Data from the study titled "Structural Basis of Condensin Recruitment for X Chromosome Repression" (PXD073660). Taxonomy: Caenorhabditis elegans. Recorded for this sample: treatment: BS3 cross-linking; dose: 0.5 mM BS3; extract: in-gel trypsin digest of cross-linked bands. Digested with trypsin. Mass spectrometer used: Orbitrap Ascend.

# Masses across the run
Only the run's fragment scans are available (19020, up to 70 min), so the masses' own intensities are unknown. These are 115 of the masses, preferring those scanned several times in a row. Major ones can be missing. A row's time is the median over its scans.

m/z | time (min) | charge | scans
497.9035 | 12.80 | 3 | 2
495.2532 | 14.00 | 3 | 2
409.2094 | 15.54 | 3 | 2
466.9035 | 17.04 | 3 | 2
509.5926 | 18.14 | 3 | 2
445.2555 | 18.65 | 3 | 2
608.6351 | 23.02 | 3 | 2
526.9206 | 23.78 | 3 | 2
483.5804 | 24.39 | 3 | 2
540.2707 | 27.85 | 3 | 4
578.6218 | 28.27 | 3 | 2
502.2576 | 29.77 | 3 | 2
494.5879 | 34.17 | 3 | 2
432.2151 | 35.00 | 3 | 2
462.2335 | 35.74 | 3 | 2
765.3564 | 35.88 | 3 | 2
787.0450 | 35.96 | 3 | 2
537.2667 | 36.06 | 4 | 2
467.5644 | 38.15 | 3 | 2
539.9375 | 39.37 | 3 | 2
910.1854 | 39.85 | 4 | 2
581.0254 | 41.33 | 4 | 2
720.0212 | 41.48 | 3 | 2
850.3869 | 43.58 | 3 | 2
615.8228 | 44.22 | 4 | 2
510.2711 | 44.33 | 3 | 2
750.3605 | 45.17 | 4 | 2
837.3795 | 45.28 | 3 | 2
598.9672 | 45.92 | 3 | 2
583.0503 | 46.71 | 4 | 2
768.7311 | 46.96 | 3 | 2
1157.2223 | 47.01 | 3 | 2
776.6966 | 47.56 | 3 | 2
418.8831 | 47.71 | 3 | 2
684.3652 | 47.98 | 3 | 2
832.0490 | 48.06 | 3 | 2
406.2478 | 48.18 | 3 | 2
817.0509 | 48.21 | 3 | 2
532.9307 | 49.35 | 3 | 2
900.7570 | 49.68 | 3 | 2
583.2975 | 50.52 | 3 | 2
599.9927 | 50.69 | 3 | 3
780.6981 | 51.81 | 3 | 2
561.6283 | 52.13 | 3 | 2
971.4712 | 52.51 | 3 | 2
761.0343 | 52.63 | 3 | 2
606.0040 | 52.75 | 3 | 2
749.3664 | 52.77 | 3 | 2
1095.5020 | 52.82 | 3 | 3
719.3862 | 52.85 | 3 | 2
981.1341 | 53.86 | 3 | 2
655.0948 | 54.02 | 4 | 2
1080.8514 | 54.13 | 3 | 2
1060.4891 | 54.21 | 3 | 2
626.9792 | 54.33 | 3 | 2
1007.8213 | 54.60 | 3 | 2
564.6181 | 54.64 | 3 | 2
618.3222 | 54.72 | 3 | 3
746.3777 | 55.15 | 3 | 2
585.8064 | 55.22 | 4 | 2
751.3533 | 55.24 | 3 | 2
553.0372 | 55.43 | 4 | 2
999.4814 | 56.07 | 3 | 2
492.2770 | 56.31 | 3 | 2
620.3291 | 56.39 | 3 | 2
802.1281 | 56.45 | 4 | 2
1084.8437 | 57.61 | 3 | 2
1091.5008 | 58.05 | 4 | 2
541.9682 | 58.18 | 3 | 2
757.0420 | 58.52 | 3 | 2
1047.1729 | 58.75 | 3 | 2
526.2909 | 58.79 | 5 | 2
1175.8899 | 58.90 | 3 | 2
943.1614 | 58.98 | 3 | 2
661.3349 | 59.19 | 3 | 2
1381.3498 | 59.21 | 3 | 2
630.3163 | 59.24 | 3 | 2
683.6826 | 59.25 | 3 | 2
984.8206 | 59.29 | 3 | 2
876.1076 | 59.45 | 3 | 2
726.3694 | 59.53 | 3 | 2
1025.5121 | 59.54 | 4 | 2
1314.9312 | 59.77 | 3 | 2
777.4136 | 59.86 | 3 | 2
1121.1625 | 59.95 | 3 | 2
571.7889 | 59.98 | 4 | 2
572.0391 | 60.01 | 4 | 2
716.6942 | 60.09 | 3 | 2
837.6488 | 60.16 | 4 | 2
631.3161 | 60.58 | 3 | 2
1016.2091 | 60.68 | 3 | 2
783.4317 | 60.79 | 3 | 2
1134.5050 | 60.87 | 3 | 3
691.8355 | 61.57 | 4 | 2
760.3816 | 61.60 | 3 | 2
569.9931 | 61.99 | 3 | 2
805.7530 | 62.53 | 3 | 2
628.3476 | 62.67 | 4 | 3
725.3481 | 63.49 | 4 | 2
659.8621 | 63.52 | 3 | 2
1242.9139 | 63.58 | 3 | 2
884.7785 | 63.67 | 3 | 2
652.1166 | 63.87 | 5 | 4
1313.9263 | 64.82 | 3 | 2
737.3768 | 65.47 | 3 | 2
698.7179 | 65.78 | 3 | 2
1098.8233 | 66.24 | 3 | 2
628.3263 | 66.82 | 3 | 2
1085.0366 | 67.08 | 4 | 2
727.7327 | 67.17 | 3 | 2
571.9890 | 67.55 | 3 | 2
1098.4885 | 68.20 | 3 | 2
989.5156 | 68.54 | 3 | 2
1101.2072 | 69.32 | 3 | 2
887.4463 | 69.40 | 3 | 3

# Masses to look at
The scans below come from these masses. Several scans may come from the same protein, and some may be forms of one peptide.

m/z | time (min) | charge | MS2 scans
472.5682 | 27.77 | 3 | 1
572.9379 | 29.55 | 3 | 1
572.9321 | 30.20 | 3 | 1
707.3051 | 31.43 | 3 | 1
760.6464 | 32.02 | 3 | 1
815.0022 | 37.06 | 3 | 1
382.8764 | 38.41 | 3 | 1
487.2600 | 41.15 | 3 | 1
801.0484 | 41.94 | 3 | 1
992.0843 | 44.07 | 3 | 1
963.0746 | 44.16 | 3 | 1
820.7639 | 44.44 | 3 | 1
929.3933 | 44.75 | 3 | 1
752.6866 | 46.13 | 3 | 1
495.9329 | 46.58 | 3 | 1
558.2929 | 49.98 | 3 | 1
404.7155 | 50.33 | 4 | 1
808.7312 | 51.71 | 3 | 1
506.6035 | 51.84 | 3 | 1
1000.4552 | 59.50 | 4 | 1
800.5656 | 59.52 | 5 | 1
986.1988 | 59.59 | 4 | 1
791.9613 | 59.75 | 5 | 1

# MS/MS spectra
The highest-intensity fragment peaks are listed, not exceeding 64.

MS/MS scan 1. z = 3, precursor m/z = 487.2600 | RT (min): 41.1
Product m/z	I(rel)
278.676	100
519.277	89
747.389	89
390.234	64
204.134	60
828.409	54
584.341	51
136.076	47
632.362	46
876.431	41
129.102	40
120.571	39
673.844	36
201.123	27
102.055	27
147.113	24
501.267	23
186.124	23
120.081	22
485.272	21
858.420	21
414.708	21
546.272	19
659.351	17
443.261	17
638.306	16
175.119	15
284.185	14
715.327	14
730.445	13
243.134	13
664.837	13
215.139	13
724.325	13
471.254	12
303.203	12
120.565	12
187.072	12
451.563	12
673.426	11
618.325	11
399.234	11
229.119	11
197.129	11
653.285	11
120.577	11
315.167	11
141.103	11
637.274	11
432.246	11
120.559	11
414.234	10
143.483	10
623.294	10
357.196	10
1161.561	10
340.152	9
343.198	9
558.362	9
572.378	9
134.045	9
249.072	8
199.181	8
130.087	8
Fragment assignments: imm. E = 102.055; y1-H2O = 129.102; y1-NH3 = 130.087; b3-H2O^2 = 141.103; y1 = 147.113; y2-H2O = 186.124; int. DA = 187.072; int. VE-CO = 201.123; y2 = 204.134; int. LE-CO = 215.139; int. VE = 229.119; int. LE = 243.134; y3 = 303.203; int. KDA = 315.167; b7^2 = 357.196; y4 = 390.234; b4 = 414.234; b8^2 = 414.708; b9^2 = 471.254; b5 = 485.272; y5-H2O = 501.267; y5 = 519.277; b6 = 584.341; y6 = 632.362; y13-H2O^2 = 664.837; y13^2 = 673.844; y7 = 747.389; b8 = 828.409; y8-H2O = 858.420; y8 = 876.431; y11 = 1161.561
Match: LGKDAVEDLESVGK
Match confidence: 0.99

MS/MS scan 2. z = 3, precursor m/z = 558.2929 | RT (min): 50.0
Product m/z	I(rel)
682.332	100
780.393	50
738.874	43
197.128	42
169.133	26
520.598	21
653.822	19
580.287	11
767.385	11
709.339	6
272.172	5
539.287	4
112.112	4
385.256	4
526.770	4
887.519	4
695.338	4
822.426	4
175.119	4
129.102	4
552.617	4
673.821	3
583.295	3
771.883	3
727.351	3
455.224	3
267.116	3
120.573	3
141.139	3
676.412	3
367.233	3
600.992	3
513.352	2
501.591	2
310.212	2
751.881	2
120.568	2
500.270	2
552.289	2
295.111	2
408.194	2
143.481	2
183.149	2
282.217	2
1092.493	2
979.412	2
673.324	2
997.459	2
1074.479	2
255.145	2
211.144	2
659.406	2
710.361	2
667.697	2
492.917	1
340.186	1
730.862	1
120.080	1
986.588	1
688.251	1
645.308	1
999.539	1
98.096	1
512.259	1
Fragment assignments: y1 = 175.119; y2-NH3 = 255.145; y2 = 272.172; y3 = 385.256; b5 = 500.270; y4 = 513.352; p-H2O^3 = 552.289; p-NH3^3 = 552.617; y12^2 = 695.338; y13^2 = 730.862; y8 = 999.539
Match: VLAESSSSNPM(cam)KLPR
Match confidence: 0.30

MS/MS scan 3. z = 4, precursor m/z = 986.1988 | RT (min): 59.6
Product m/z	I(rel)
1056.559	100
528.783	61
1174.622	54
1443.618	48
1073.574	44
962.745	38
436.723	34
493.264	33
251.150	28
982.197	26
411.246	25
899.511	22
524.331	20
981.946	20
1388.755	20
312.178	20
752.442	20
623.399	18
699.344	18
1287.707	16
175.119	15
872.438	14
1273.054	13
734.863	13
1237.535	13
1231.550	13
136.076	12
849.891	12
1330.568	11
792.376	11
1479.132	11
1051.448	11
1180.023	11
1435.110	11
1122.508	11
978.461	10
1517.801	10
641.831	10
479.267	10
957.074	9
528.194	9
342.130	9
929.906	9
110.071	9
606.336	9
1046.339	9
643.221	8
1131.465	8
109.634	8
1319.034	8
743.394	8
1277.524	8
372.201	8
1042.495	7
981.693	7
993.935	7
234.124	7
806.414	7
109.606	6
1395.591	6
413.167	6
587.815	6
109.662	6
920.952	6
Fragment assignments: imm. H = 110.071; imm. Y = 136.076; y1 = 175.119; b2 = 251.150; y2 = 312.178; int. PED = 342.130; b6^2 = 372.201; y3 = 411.246; int. APED = 413.167; b7^2 = 436.723; b8^2 = 493.264; y4 = 524.331; int. PEDAD = 528.194; b9^2 = 528.783; y10^2 = 587.815; b5 = 606.336; y5 = 623.399; b11^2 = 641.831; int. PEDADD = 643.221; b12^2 = 699.344; b13^2 = 734.863; b6 = 743.394; y6 = 752.442; b14^2 = 792.376; b15^2 = 849.891; b7 = 872.438; y7 = 899.511; y15^2 = 920.952; b16^2 = 929.906; b24^3 = 957.074; y24^3 = 962.745; y16^2 = 978.461; p-H2O^4 = 981.693; p-NH3^4 = 981.946; p-NH3^4 M+1 = 982.197; b17^2 = 993.935; y17^2 = 1042.495; b18^2 = 1051.448; b9 = 1056.559; y9 = 1073.574; y18^2 = 1122.508; b19^2 = 1131.465; y10 = 1174.622; y19^2 = 1180.023; y20^2 = 1237.535; y21^2 = 1273.054; b21^2 = 1277.524; y11 = 1287.707; b22-H2O^2 = 1319.034; y22^2 = 1330.568; y12 = 1388.755; b24^2 = 1435.110; y24^2 = 1443.618; y25^2 = 1479.132; y13 = 1517.801
Match: LHQNLHELAPEDADDC(cam)QDC(cam)YETLTSSFEVIVHR
Match confidence: 0.99

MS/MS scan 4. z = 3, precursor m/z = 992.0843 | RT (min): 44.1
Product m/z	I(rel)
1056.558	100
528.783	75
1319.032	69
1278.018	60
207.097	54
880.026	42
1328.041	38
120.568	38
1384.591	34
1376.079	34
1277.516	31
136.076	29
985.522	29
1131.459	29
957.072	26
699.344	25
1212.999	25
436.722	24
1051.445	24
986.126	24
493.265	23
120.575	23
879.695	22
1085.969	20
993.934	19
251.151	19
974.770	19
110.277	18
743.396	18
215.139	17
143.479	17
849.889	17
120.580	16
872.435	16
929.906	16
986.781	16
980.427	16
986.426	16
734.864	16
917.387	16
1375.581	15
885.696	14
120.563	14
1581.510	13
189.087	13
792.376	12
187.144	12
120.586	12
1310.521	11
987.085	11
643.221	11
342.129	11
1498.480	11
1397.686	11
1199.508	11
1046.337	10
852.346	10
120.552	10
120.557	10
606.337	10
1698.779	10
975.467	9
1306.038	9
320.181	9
Compared with scan 3, this peptide measures about 967.54 Da lighter. Recurring here: scan 3's b13^2, b14^2, b15^2, b16^2, b17^2, b18^2, b19^2 and b21^2. Moved by the same mass: that scan's y11 to 320.181 (y3 here).
Fragment assignments: imm. Y = 136.076; int. TL-CO = 187.144; y2-H2O = 189.087; y2 = 207.097; int. TL = 215.139; b2 = 251.151; y3 = 320.181; int. PED = 342.129; b7^2 = 436.722; b8^2 = 493.265; b9^2 = 528.783; b5 = 606.337; int. PEDADD = 643.221; b12^2 = 699.344; b13^2 = 734.864; b6 = 743.396; b14^2 = 792.376; b15^2 = 849.889; b7 = 872.435; b16^2 = 929.906; b8 = 985.522; b17^2 = 993.934; b18^2 = 1051.445; b9 = 1056.558; b19^2 = 1131.459; b20^2 = 1212.999; b21^2 = 1277.516; b21^2 M+1 = 1278.018; b22-H2O^2 = 1319.032; b22^2 = 1328.041; b23-H2O^2 = 1375.581; b23-NH3^2 = 1376.079; b23^2 = 1384.591; b12 = 1397.686; b15 = 1698.779
Match: LHQNLHELAPEDADDC(cam)QDC(cam)YETLTS
Match confidence: 0.99

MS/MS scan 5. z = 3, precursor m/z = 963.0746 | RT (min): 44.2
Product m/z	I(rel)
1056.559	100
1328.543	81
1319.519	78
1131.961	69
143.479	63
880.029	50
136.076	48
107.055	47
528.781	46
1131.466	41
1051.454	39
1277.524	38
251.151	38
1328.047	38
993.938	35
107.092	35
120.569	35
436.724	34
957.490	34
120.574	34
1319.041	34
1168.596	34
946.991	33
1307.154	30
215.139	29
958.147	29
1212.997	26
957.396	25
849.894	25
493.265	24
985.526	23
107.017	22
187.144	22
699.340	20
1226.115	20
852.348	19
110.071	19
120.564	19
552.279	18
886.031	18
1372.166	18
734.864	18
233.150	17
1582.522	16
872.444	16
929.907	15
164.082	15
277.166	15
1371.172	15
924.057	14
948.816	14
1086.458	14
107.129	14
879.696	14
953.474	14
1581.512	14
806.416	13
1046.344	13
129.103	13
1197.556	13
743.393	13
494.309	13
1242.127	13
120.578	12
Relative to scan 4, the neutral mass is about 87.03 Da lighter. Shared peaks include scan 4's b15^2, b16^2, b17^2, b18^2, b19^2, b20^2, b21^2 and b22^2. Moved by the same mass: scan 4's y3 to 233.150 (y2 here).
Fragment assignments: imm. H = 110.071; imm. Y = 136.076; y2-H2O = 215.139; y2 = 233.150; b2 = 251.151; b7^2 = 436.724; b8^2 = 493.265; b9^2 = 528.781; b12^2 = 699.340; b13^2 = 734.864; b6 = 743.393; b15^2 = 849.894; b7 = 872.444; y22^3 = 879.696; b16^2 = 929.907; p-NH3^3 = 957.396; b8 = 985.526; b17^2 = 993.938; b18^2 = 1051.454; b9 = 1056.559; b19^2 = 1131.466; b19^2 M+1 = 1131.961; b20^2 = 1212.997; b21^2 = 1277.524; y22^2 = 1319.041; b22-NH3^2 = 1319.519; b22^2 = 1328.047; b22^2 M+1 = 1328.543
Match: LHQNLHELAPEDADDC(cam)QDC(cam)YETLT
Match confidence: 0.99

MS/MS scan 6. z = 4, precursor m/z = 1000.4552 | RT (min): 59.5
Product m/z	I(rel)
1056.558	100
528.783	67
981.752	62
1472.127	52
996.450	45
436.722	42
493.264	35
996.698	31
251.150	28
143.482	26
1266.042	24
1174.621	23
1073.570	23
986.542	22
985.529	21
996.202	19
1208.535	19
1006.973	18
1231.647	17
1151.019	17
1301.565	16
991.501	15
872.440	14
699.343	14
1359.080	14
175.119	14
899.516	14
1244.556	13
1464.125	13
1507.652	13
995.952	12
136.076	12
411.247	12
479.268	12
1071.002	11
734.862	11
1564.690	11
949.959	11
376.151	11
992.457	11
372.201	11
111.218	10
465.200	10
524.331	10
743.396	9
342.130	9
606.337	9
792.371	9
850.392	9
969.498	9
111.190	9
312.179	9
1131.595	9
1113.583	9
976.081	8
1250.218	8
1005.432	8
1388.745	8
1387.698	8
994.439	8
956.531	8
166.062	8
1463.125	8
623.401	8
Fragment assignments: imm. Y = 136.076; y1 = 175.119; b2 = 251.150; y2 = 312.179; int. PED = 342.130; b6^2 = 372.201; y3 = 411.247; b7^2 = 436.722; b8^2 = 493.264; y4 = 524.331; b9^2 = 528.783; b5 = 606.337; y5 = 623.401; b12^2 = 699.343; b13^2 = 734.862; b6 = 743.396; b14^2 = 792.371; b7 = 872.440; y7 = 899.516; b24^3 = 976.081; y24^3 = 981.752; b8 = 985.529; y8 = 986.542; p-H2O^4 = 995.952; p-NH3^4 = 996.202; p-NH3^4 M+1 = 996.450; p-NH3^4 M+2 = 996.698; y25^3 = 1005.432; y16^2 = 1006.973; b9 = 1056.558; y17^2 = 1071.002; y9 = 1073.570; y18^2 = 1151.019; y10 = 1174.621; y19^2 = 1208.535; y31^3 = 1250.218; y20^2 = 1266.042; y21^2 = 1301.565; y22^2 = 1359.080; y12 = 1388.745; y24-H2O^2 = 1463.125; y24^2 = 1472.127; y25^2 = 1507.652
Match: LHQNLHELAPEDADDC(cam)QD(cam)C(cam)YETLTSSFEVIVHR
Match confidence: 0.35
Other candidates: LHQNLHELAPEDADDC(cam)QDC(cam)YE(cam)TLTSSFEVIVHR (confidence 0.35)

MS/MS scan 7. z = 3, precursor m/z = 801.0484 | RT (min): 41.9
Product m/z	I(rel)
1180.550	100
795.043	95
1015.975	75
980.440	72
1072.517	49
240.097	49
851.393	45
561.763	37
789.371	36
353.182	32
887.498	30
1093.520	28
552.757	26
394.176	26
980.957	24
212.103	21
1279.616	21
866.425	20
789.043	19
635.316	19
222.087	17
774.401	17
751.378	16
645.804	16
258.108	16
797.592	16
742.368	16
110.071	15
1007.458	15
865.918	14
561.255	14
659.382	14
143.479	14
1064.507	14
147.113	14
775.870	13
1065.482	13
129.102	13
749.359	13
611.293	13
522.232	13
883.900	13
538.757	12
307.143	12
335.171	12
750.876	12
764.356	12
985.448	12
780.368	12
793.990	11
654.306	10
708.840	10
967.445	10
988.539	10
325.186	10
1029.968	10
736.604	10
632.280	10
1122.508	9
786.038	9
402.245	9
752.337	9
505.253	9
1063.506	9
Fragment assignments: imm. H = 110.071; y1-H2O = 129.102; y1 = 147.113; y2 = 307.143; b4-H2O = 325.186; y3 = 394.176; y4 = 522.232; y9-NH3^2 = 538.757; y5 = 635.316; b12-H2O^2 = 645.804; y12-H2O^2 = 749.359; y6 = 764.356; b14^2 = 775.870; p-H2O^3 = 795.043; y7 = 851.393; y8 = 980.440; y17^2 = 1029.968; y18^2 = 1065.482; y9 = 1093.520; y10 = 1279.616
Match: GTIANDKGEHVWIESEIQSC(cam)K
Match confidence: 0.75

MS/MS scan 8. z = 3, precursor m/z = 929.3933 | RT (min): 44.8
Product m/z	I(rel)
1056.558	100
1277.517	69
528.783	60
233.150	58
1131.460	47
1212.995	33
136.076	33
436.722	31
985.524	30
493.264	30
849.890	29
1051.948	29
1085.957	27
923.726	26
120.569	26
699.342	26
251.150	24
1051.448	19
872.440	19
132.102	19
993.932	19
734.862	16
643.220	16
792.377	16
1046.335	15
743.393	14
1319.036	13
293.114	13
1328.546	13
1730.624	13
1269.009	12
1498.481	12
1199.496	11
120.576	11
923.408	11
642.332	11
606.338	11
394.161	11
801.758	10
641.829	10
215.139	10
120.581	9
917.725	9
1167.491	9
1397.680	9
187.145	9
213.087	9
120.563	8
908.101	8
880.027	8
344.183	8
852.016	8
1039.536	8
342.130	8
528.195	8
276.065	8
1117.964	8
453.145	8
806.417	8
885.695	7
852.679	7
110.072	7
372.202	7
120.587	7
Against scan 5, this peptide measures about 101.04 Da lighter. Shared peaks include that scan's b12^2, b13^2, b15^2, b17^2, b18^2, b19^2, b20^2 and b21^2. Shifted by that mass: scan 5's y2 to 132.102 (y1 here).
Fragment assignments: imm. H = 110.072; y1 = 132.102; imm. Y = 136.076; y2-H2O = 215.139; y2 = 233.150; b2 = 251.150; int. DC(cam) = 276.065; int. YE = 293.114; int. PED = 342.130; y3-H2O = 344.183; b6^2 = 372.202; int. YET = 394.161; b7^2 = 436.722; int. C(cam)YE = 453.145; b8^2 = 493.264; int. PEDAD = 528.195; b9^2 = 528.783; b5 = 606.338; b11^2 = 641.829; b11^2 M+1 = 642.332; int. PEDADD = 643.220; b12^2 = 699.342; b13^2 = 734.862; b6 = 743.393; b14^2 = 792.377; b15^2 = 849.890; b7 = 872.440; p-NH3^3 = 923.726; b8 = 985.524; b17^2 = 993.932; b9-NH3 = 1039.536; b18^2 = 1051.448; b18^2 M+1 = 1051.948; b9 = 1056.558; b19^2 = 1131.460; b20^2 = 1212.995; b21-NH3^2 = 1269.009; b21^2 = 1277.517; b22-H2O^2 = 1319.036; b12 = 1397.680; y14 = 1730.624
Match: LHQNLHELAPEDADDC(cam)QDC(cam)YETL
Match confidence: 0.99

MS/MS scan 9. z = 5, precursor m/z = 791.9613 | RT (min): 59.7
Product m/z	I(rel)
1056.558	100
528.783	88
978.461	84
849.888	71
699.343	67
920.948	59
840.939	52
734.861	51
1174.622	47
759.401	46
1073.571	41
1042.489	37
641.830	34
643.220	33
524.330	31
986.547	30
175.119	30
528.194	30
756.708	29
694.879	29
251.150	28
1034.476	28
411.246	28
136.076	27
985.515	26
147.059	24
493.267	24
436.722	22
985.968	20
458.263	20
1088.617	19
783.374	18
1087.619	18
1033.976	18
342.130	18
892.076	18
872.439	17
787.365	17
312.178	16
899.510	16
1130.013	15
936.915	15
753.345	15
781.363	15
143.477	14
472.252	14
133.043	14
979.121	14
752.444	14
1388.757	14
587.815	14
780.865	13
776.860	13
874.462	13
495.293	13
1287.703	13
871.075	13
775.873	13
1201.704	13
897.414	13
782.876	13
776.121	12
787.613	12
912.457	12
Compared with scan 3, the neutral mass is about 14.00 Da heavier. The peaks in common include that scan's y9, y10, y10^2, y11, y12, y15^2, y16^2 and y17^2. Moved by the same mass, divided by the ion's charge: scan 3's b16^2 to 936.915.
Fragment assignments: imm. C(cam) = 133.043; imm. Y = 136.076; y1 = 175.119; b2 = 251.150; y2 = 312.178; int. PED = 342.130; y3 = 411.246; b7^2 = 436.722; b8^2 = 493.267; y4 = 524.330; int. PEDAD = 528.194; b9^2 = 528.783; y10^2 = 587.815; b11^2 = 641.830; int. PEDADD = 643.220; y12^2 = 694.879; b12^2 = 699.343; b13^2 = 734.861; y6 = 752.444; y18^3 = 753.345; y13^2 = 759.401; b14-H2O^2 = 783.374; y14^2 = 840.939; b15^2 = 849.888; b7 = 872.439; y7 = 899.510; y15^2 = 920.948; b16^2 = 936.915; y16^2 = 978.461; b8 = 985.515; y8 = 986.547; y17-NH3^2 = 1033.976; y17-NH3^2 M+1 = 1034.476; y17^2 = 1042.489; b9 = 1056.558; y9 = 1073.571; y10 = 1174.622; y11 = 1287.703; y12 = 1388.757
Match: LHQNLHELAPEDADDC(pam)QDC(cam)YETLTSSFEVIVHR
Match confidence: 0.90

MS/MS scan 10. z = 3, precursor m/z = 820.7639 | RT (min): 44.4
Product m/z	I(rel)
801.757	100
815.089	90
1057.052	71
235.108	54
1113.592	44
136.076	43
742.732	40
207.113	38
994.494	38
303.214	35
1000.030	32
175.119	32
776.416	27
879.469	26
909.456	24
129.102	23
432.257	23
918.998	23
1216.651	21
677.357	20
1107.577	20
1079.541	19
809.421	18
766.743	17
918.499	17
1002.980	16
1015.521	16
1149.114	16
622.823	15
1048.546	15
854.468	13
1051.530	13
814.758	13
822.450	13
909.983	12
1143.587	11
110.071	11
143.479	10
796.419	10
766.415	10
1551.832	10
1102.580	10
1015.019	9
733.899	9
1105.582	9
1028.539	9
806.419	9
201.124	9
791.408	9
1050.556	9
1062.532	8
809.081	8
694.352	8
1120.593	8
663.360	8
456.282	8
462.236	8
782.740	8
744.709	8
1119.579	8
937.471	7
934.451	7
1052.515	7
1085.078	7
Fragment assignments: no assignments
Match: not identified

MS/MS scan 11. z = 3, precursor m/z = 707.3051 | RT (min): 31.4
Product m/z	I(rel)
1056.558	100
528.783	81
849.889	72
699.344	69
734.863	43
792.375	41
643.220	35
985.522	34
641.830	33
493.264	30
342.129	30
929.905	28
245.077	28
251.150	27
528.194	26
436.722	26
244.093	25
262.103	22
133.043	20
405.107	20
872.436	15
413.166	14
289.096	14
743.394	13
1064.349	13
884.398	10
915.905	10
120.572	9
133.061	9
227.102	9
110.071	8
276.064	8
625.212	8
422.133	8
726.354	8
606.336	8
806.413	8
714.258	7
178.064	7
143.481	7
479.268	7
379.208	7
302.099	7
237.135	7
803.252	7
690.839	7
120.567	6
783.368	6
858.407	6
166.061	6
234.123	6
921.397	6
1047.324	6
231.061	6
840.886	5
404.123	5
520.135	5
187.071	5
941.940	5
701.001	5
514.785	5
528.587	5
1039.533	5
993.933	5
Against scan 8, this peptide measures about 666.26 Da lighter. Shared peaks include scan 8's b9, b9^2, b11^2, b12^2, b13^2, b14^2, b15^2 and b17^2. Shifted by that mass: scan 8's y14 to 1064.349 (y9 here).
Fragment assignments: imm. H = 110.071; imm. C(cam) = 133.043; int. DA = 187.071; int. PE = 227.102; int. DD = 231.061; y2-H2O = 244.093; y2-NH3 = 245.077; b2 = 251.150; y2 = 262.103; int. DC(cam) = 276.064; int. C(cam)Q = 289.096; int. DAD = 302.099; int. PED = 342.129; b3 = 379.208; y3-H2O = 404.123; y3-NH3 = 405.107; int. APED = 413.166; y3 = 422.133; b7^2 = 436.722; b8^2 = 493.264; y4-NH3 = 520.135; int. PEDAD = 528.194; b9^2 = 528.783; b5 = 606.336; b11^2 = 641.830; int. PEDADD = 643.220; b12^2 = 699.344; b13-NH3^2 = 726.354; b13^2 = 734.863; b6 = 743.394; b14-H2O^2 = 783.368; b14^2 = 792.375; b15-H2O^2 = 840.886; b15^2 = 849.889; b7 = 872.436; b16-NH3^2 = 921.397; b16^2 = 929.905; b8 = 985.522; b17^2 = 993.933; b9-NH3 = 1039.533; y9-NH3 = 1047.324; b9 = 1056.558; y9 = 1064.349
Match: LHQNLHELAPEDADDC(cam)QD
Match confidence: 0.99

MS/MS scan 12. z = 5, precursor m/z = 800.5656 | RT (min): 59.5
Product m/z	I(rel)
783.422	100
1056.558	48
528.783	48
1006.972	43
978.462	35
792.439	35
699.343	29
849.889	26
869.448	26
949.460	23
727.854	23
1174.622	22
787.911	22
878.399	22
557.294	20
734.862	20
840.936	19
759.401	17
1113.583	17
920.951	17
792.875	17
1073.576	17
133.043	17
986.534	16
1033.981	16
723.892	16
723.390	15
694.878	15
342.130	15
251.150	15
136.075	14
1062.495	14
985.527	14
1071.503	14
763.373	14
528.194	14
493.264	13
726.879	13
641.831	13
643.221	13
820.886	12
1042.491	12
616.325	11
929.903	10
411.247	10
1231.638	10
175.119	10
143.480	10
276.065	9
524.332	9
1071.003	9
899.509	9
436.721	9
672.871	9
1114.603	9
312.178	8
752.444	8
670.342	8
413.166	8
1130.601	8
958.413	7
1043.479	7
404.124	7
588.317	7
Fragment assignments: no assignments
Match: no peptide assigned

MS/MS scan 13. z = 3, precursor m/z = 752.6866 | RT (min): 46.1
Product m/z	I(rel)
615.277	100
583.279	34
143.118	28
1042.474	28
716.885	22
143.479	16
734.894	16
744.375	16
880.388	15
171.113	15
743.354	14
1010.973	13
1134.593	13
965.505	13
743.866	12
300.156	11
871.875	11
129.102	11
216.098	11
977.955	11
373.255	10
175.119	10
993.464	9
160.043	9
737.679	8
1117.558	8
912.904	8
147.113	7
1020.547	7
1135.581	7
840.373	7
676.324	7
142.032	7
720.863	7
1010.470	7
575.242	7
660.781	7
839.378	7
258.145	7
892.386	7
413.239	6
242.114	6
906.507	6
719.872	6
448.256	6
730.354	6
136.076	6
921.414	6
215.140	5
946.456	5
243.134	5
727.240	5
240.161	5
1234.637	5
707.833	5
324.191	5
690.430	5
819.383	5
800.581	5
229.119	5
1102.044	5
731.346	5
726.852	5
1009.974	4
Fragment assignments: no assignments
Match: unassigned

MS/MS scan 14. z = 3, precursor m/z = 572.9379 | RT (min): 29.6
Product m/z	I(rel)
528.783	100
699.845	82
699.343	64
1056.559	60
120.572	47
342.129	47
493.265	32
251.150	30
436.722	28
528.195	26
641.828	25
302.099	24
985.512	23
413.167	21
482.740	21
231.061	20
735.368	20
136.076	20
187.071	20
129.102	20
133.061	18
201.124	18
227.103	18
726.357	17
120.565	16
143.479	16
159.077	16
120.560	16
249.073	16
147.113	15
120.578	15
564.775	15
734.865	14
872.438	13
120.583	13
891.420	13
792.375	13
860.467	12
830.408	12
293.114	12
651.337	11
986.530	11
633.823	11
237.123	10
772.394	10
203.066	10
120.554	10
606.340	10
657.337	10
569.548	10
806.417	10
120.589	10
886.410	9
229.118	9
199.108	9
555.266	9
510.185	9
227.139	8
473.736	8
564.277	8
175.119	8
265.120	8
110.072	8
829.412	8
Relative to scan 11, this peptide measures about 403.10 Da lighter. Shared peaks include scan 11's b8, b8^2, b9, b9^2, b11^2, b12^2, b13^2 and b14^2.
Fragment assignments: imm. H = 110.072; y2-H2O = 231.061; y2 = 249.073; b2 = 251.150; y3-H2O = 302.099; int. PED = 342.129; int. APED = 413.167; b7^2 = 436.722; b8^2 = 493.265; int. PEDAD = 528.195; b9^2 = 528.783; b5 = 606.340; b11^2 = 641.828; b12^2 = 699.343; b12^2 M+1 = 699.845; b13^2 = 734.865; b13^2 M+1 = 735.368; b14^2 = 792.375; b7 = 872.438; b8 = 985.512; b9 = 1056.559
Match: LHQNLHELAPEDADD
Match confidence: 0.90

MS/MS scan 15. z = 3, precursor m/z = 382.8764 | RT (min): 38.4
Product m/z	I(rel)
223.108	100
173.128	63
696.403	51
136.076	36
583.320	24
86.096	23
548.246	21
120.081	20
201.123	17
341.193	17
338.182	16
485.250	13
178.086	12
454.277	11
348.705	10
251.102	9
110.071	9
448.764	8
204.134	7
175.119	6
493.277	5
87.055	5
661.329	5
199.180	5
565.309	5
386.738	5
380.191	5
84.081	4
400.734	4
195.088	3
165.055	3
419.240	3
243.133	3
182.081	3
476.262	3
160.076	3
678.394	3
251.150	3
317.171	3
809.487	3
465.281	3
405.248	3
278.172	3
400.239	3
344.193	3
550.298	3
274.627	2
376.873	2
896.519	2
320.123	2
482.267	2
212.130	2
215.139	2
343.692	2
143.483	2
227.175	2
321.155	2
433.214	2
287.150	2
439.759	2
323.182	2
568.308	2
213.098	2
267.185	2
Fragment assignments: imm. K-NH3 = 84.081; imm. L/I = 86.096; imm. H = 110.071; imm. Y = 136.076; int. SL-CO = 173.128; int. HG = 195.088; int. LL-CO = 199.180; int. SL = 201.123; y2 = 204.134; int. LE-CO = 215.139; a2 = 223.108; int. LL = 227.175; int. LE = 243.133; b2 = 251.102; int. LH = 251.150; b3-H2O = 320.123; y3-H2O = 323.182; y3 = 341.193; y6^2 = 348.705; p-H2O^3 = 376.873; int. ELH = 380.191; y7^2 = 405.248; y8-H2O^2 = 439.759; y8^2 = 448.764; y4 = 454.277; int. LELH = 493.277; y5-H2O = 565.309; y5 = 583.320; y6-H2O = 678.394; y6 = 696.403; y7 = 809.487; y8 = 896.519
Match: SYSLLELHGK
Match confidence: 0.99

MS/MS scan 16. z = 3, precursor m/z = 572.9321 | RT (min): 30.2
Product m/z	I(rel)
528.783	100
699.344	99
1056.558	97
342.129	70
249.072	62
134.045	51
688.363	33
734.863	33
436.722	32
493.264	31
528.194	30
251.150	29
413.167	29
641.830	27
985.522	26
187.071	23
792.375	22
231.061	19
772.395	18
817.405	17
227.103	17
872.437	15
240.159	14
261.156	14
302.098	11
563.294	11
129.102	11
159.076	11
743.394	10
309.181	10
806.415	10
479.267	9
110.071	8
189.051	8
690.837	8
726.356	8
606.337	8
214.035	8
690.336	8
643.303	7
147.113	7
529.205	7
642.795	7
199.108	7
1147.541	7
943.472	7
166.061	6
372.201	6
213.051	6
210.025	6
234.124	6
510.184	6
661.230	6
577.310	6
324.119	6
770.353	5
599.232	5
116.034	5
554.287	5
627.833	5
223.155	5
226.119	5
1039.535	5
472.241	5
The same precursor as scan 14. Shared peaks include scan 14's b8^2, b9, b9^2, b11^2, b12^2, b13^2, b14^2 and y2.
Fragment assignments: imm. H = 110.071; y1-H2O = 116.034; y1 = 134.045; int. DA-CO = 159.076; int. DA = 187.071; int. PE-CO = 199.108; a2 = 223.155; int. PE = 227.103; y2-H2O = 231.061; y2 = 249.072; b2 = 251.150; y3-H2O = 302.098; int. PED-H2O = 324.119; int. PED = 342.129; b6^2 = 372.201; int. APED = 413.167; b7^2 = 436.722; b8^2 = 493.264; int. PEDAD = 528.194; b9^2 = 528.783; b10^2 = 577.310; b5 = 606.337; b11^2 = 641.830; y6 = 661.230; b12-H2O^2 = 690.336; b12-NH3^2 = 690.837; b12^2 = 699.344; b13^2 = 734.863; b6 = 743.394; b14^2 = 792.375; b7 = 872.437; b8 = 985.522; b9-NH3 = 1039.535; b9 = 1056.558
Match: LHQNLHELAPEDADD
Match confidence: 0.99

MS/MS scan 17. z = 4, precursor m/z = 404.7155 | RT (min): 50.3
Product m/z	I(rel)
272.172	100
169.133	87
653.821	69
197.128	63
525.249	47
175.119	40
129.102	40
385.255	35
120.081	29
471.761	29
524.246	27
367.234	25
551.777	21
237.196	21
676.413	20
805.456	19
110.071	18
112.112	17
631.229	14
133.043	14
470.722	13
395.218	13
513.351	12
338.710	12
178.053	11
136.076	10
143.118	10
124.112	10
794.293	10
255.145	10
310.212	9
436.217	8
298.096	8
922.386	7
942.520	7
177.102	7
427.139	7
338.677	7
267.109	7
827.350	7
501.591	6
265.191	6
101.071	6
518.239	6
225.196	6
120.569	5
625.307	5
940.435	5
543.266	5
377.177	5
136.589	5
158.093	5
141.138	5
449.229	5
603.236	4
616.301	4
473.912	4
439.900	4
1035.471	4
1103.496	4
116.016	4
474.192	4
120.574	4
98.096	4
Fragment assignments: y2^2 = 136.589; y1-NH3 = 158.093; y1 = 175.119; y2-NH3 = 255.145; y2 = 272.172; y3 = 385.255; y8^2 = 471.761; y4 = 513.351; b12^2 = 616.301; y8 = 942.520; b11 = 1103.496
Match: VLAESSSSNPMKLPR
Match confidence: 0.90

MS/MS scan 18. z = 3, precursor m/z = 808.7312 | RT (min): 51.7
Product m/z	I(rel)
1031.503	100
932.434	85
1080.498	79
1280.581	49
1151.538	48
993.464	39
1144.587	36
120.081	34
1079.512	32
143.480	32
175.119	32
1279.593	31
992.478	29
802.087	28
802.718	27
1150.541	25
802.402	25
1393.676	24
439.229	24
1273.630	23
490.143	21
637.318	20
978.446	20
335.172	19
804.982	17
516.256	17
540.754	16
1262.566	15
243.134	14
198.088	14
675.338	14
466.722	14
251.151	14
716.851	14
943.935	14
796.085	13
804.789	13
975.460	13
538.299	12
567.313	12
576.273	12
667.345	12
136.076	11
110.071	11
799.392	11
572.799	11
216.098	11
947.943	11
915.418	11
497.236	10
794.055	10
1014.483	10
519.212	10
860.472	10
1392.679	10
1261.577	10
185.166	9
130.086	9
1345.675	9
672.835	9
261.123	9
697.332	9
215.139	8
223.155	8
Fragment assignments: no assignments
Match: unknown

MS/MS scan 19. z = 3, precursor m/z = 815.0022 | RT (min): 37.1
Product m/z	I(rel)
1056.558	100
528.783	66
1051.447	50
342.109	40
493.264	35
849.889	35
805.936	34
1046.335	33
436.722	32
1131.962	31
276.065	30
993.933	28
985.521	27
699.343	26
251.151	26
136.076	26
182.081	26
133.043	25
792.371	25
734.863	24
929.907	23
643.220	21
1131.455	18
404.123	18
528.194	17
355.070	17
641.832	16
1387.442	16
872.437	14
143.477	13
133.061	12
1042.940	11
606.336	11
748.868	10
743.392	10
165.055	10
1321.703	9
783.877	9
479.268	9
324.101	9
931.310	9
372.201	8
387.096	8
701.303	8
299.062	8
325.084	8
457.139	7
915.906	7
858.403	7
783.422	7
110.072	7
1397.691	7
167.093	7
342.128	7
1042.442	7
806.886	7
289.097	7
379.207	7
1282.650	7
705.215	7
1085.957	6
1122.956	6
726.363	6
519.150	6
Relative to scan 11, this peptide measures about 323.09 Da heavier. The peaks in common include scan 11's b9^2, b11^2, b12^2, b13^2, b14^2, b15^2, b16^2 and b17^2. Shifted by that mass: scan 11's y9 to 1387.442 (y11 here).
Fragment assignments: imm. H = 110.072; imm. C(cam) = 133.043; imm. Y = 136.076; y1 = 182.081; b2 = 251.151; int. DC(cam) = 276.065; int. C(cam)Q = 289.097; y2-H2O = 324.101; y2 = 342.109; int. PED = 342.128; b6^2 = 372.201; b3 = 379.207; int. DC(cam)Q = 404.123; b7^2 = 436.722; y3 = 457.139; b8^2 = 493.264; int. DDC(cam)Q = 519.150; int. PEDAD = 528.194; b9^2 = 528.783; b5 = 606.336; b11^2 = 641.832; int. PEDADD = 643.220; b12^2 = 699.343; b6-NH3 = 726.363; b13^2 = 734.863; b6 = 743.392; b14^2 = 792.371; b15^2 = 849.889; b7 = 872.437; b16^2 = 929.907; b8 = 985.521; b17^2 = 993.933; b18-H2O^2 = 1042.442; b18-NH3^2 = 1042.940; b18^2 = 1051.447; b9 = 1056.558; b19-NH3^2 = 1122.956; b19^2 = 1131.455; b19^2 M+1 = 1131.962; b11 = 1282.650; y11 = 1387.442; b12 = 1397.691
Match: LHQNLHELAPEDADDC(cam)QDC(cam)Y
Match confidence: 0.99

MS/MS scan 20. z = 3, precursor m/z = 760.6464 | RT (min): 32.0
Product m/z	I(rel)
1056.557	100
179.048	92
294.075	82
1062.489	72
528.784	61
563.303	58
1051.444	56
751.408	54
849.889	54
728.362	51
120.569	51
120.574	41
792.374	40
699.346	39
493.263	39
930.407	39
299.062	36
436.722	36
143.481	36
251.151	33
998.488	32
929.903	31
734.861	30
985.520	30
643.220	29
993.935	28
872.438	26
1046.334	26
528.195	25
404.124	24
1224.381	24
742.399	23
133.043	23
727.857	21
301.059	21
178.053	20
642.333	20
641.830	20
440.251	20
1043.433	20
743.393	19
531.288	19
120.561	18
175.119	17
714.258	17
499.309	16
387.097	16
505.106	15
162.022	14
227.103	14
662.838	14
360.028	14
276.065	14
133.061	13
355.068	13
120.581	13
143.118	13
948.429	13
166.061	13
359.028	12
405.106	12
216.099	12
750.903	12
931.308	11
Against scan 11, the neutral mass is about 160.02 Da heavier. The peaks in common include scan 11's b9^2, b11^2, b12^2, b13^2, b14^2, b15^2, b16^2 and b17^2. Shifted by that mass: that scan's y9 to 1224.381 (y10 here).
Fragment assignments: imm. C(cam) = 133.043; y1 = 179.048; int. PE = 227.103; b2 = 251.151; y2-H2O = 276.065; y2 = 294.075; y3-H2O = 404.124; y3-NH3 = 405.106; b7^2 = 436.722; b8^2 = 493.263; int. PEDAD = 528.195; b9^2 = 528.784; b11^2 = 641.830; b11^2 M+1 = 642.333; int. PEDADD = 643.220; b12^2 = 699.346; b13^2 = 734.861; b6 = 743.393; b14^2 = 792.374; b15^2 = 849.889; b7 = 872.438; b16^2 = 929.903; b16^2 M+1 = 930.407; b8 = 985.520; b17^2 = 993.935; b18^2 = 1051.444; b9 = 1056.557; y10 = 1224.381
Match: LHQNLHELAPEDADDC(cam)QDC(cam)
Match confidence: 0.99

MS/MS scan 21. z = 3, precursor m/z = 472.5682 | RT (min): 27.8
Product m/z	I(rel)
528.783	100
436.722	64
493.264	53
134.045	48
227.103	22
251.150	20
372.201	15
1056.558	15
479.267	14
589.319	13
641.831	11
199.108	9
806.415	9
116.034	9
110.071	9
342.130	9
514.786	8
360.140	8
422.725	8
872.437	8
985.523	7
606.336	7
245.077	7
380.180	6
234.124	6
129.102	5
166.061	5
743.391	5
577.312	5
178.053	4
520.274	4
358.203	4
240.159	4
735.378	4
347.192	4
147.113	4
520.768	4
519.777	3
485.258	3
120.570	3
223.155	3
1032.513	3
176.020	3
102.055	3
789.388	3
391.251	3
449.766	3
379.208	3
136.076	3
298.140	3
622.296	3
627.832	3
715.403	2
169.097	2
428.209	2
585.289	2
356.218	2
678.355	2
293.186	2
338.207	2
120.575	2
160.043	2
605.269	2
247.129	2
Against scan 16, this peptide measures about 301.09 Da lighter. Shared peaks include that scan's b7^2, b8, b8^2, b9, b9^2, b10^2, b11^2 and y1. Shifted by that mass: that scan's y6 to 360.140 (y3 here).
Fragment assignments: imm. E = 102.055; imm. H = 110.071; y1-H2O = 116.034; y1 = 134.045; int. AP = 169.097; int. PE-CO = 199.108; a2 = 223.155; int. PE = 227.103; y2-H2O = 245.077; b4^2 = 247.129; b2 = 251.150; int. APE = 298.140; y3-H2O = 342.130; y3 = 360.140; b6^2 = 372.201; b3 = 379.208; b7-NH3^2 = 428.209; b7^2 = 436.722; b8^2 = 493.264; b9-H2O^2 = 519.777; b9-NH3^2 = 520.274; b9^2 = 528.783; b10^2 = 577.312; b5 = 606.336; b11^2 = 641.831; a6 = 715.403; b6 = 743.391; b7 = 872.437; b8 = 985.523; b9 = 1056.558
Match: LHQNLHELAPED
Match confidence: 0.99

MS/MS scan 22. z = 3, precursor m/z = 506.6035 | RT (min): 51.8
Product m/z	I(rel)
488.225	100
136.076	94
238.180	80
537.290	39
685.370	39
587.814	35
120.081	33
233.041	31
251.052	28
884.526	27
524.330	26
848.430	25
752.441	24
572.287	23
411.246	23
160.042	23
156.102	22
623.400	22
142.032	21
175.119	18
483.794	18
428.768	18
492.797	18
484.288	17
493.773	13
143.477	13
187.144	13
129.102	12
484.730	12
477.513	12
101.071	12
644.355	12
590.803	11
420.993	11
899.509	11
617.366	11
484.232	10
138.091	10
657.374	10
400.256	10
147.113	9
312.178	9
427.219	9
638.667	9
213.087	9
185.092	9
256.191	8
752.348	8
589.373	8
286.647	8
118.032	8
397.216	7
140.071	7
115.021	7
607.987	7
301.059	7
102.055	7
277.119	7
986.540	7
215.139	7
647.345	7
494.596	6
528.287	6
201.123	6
Against scan 3, the neutral mass is about 2423.98 Da lighter. Shared peaks include that scan's y1, y2, y3, y4, y5, y6, y7 and y10^2.
Fragment assignments: a1 = 102.055; imm. F = 120.081; y1 = 175.119; b2-H2O = 213.087; y2 = 312.178; y3 = 411.246; b4-H2O = 427.219; y8^2 = 493.773; y4 = 524.330; y9-H2O^2 = 528.287; y9^2 = 537.290; y10^2 = 587.814; y5 = 623.400; y11^2 = 644.355; y6 = 752.441; y7 = 899.509; y8 = 986.540
Match: ETLTSSFEVIVHR
Match confidence: 0.99

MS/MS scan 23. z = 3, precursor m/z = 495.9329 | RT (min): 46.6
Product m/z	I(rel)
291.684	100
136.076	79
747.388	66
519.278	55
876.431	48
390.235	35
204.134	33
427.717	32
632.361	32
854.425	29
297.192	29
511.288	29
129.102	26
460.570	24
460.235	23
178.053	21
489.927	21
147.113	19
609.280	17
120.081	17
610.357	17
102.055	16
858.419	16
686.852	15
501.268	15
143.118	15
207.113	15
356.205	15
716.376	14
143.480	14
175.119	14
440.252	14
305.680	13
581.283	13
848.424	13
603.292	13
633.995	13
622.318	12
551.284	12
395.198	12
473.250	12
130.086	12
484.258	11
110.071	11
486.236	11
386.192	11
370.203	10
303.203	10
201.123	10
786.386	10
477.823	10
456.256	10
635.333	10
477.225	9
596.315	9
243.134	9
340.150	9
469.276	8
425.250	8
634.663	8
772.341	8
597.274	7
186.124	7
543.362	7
Fragment assignments: imm. E = 102.055; y1-H2O = 129.102; y1-NH3 = 130.086; y1 = 147.113; y2-H2O = 186.124; y2 = 204.134; int. LE = 243.134; y3 = 303.203; b6^2 = 305.680; b7^2 = 370.203; y4 = 390.235; b8^2 = 427.717; b4 = 440.252; b9^2 = 484.258; p-H2O^3 = 489.927; y5-H2O = 501.268; b5 = 511.288; y5 = 519.278; y11^2 = 581.283; b6 = 610.357; y6 = 632.361; y7 = 747.388; b8 = 854.425; y8-H2O = 858.419; y8 = 876.431
Match: (+26)-LGKDAVEDLESVGK
Match confidence: 0.40

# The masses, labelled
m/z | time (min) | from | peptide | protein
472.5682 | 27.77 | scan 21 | LHQNLHELAPED | sdc-3
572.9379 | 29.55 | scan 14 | LHQNLHELAPEDADD | sdc-3
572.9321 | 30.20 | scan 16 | LHQNLHELAPEDADD | sdc-3
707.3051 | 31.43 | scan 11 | LHQNLHELAPEDADDC(cam)QD | sdc-3
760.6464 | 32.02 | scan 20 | LHQNLHELAPEDADDC(cam)QDC(cam) | sdc-3
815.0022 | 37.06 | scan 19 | LHQNLHELAPEDADDC(cam)QDC(cam)Y | sdc-3
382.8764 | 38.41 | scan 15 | SYSLLELHGK | sdc-3
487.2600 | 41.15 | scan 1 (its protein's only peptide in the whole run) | LGKDAVEDLESVGK | DCD of Homo sapiens, a contaminant (rests on one peptide)
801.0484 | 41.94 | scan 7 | GTIANDKGEHVWIESEIQSC(cam)K (uncertain) | -
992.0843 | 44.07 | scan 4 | LHQNLHELAPEDADDC(cam)QDC(cam)YETLTS | sdc-3
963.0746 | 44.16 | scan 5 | LHQNLHELAPEDADDC(cam)QDC(cam)YETLT | sdc-3
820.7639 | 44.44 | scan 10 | unassigned | -
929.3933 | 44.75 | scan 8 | LHQNLHELAPEDADDC(cam)QDC(cam)YETL | sdc-3
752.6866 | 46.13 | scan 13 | unassigned | -
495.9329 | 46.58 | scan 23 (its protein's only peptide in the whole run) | (+26)-LGKDAVEDLESVGK (only a guess) | DCD of Homo sapiens, a contaminant, if the peptide is right (rests on one peptide)
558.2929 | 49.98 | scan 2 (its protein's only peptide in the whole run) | VLAESSSSNPM(cam)KLPR (only a guess) | lrp-2, if the peptide is right (rests on one peptide)
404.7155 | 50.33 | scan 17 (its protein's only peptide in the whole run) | VLAESSSSNPMKLPR | lrp-2 (rests on one peptide)
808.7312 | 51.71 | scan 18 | unassigned | -
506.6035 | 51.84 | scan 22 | ETLTSSFEVIVHR | sdc-3
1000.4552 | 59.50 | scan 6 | LHQNLHELAPEDADDC(cam)QD(cam)C(cam)YETLTSSFEVIVHR (only a guess) | sdc-3, if the peptide is right
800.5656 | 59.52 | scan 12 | unassigned | -
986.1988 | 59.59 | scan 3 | LHQNLHELAPEDADDC(cam)QDC(cam)YETLTSSFEVIVHR | sdc-3
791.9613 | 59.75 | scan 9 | LHQNLHELAPEDADDC(pam)QDC(cam)YETLTSSFEVIVHR | sdc-3

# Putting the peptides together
- Scans 3, 4, 5, 8, 9, 11, 14, 15, 16, 19, 20, 21 and 22: 11 peptides of Zinc finger protein sdc-3 (sdc-3, P34706). These scans cover residues 2094-2136 of its 2150 residues. Scan 6 may belong here too.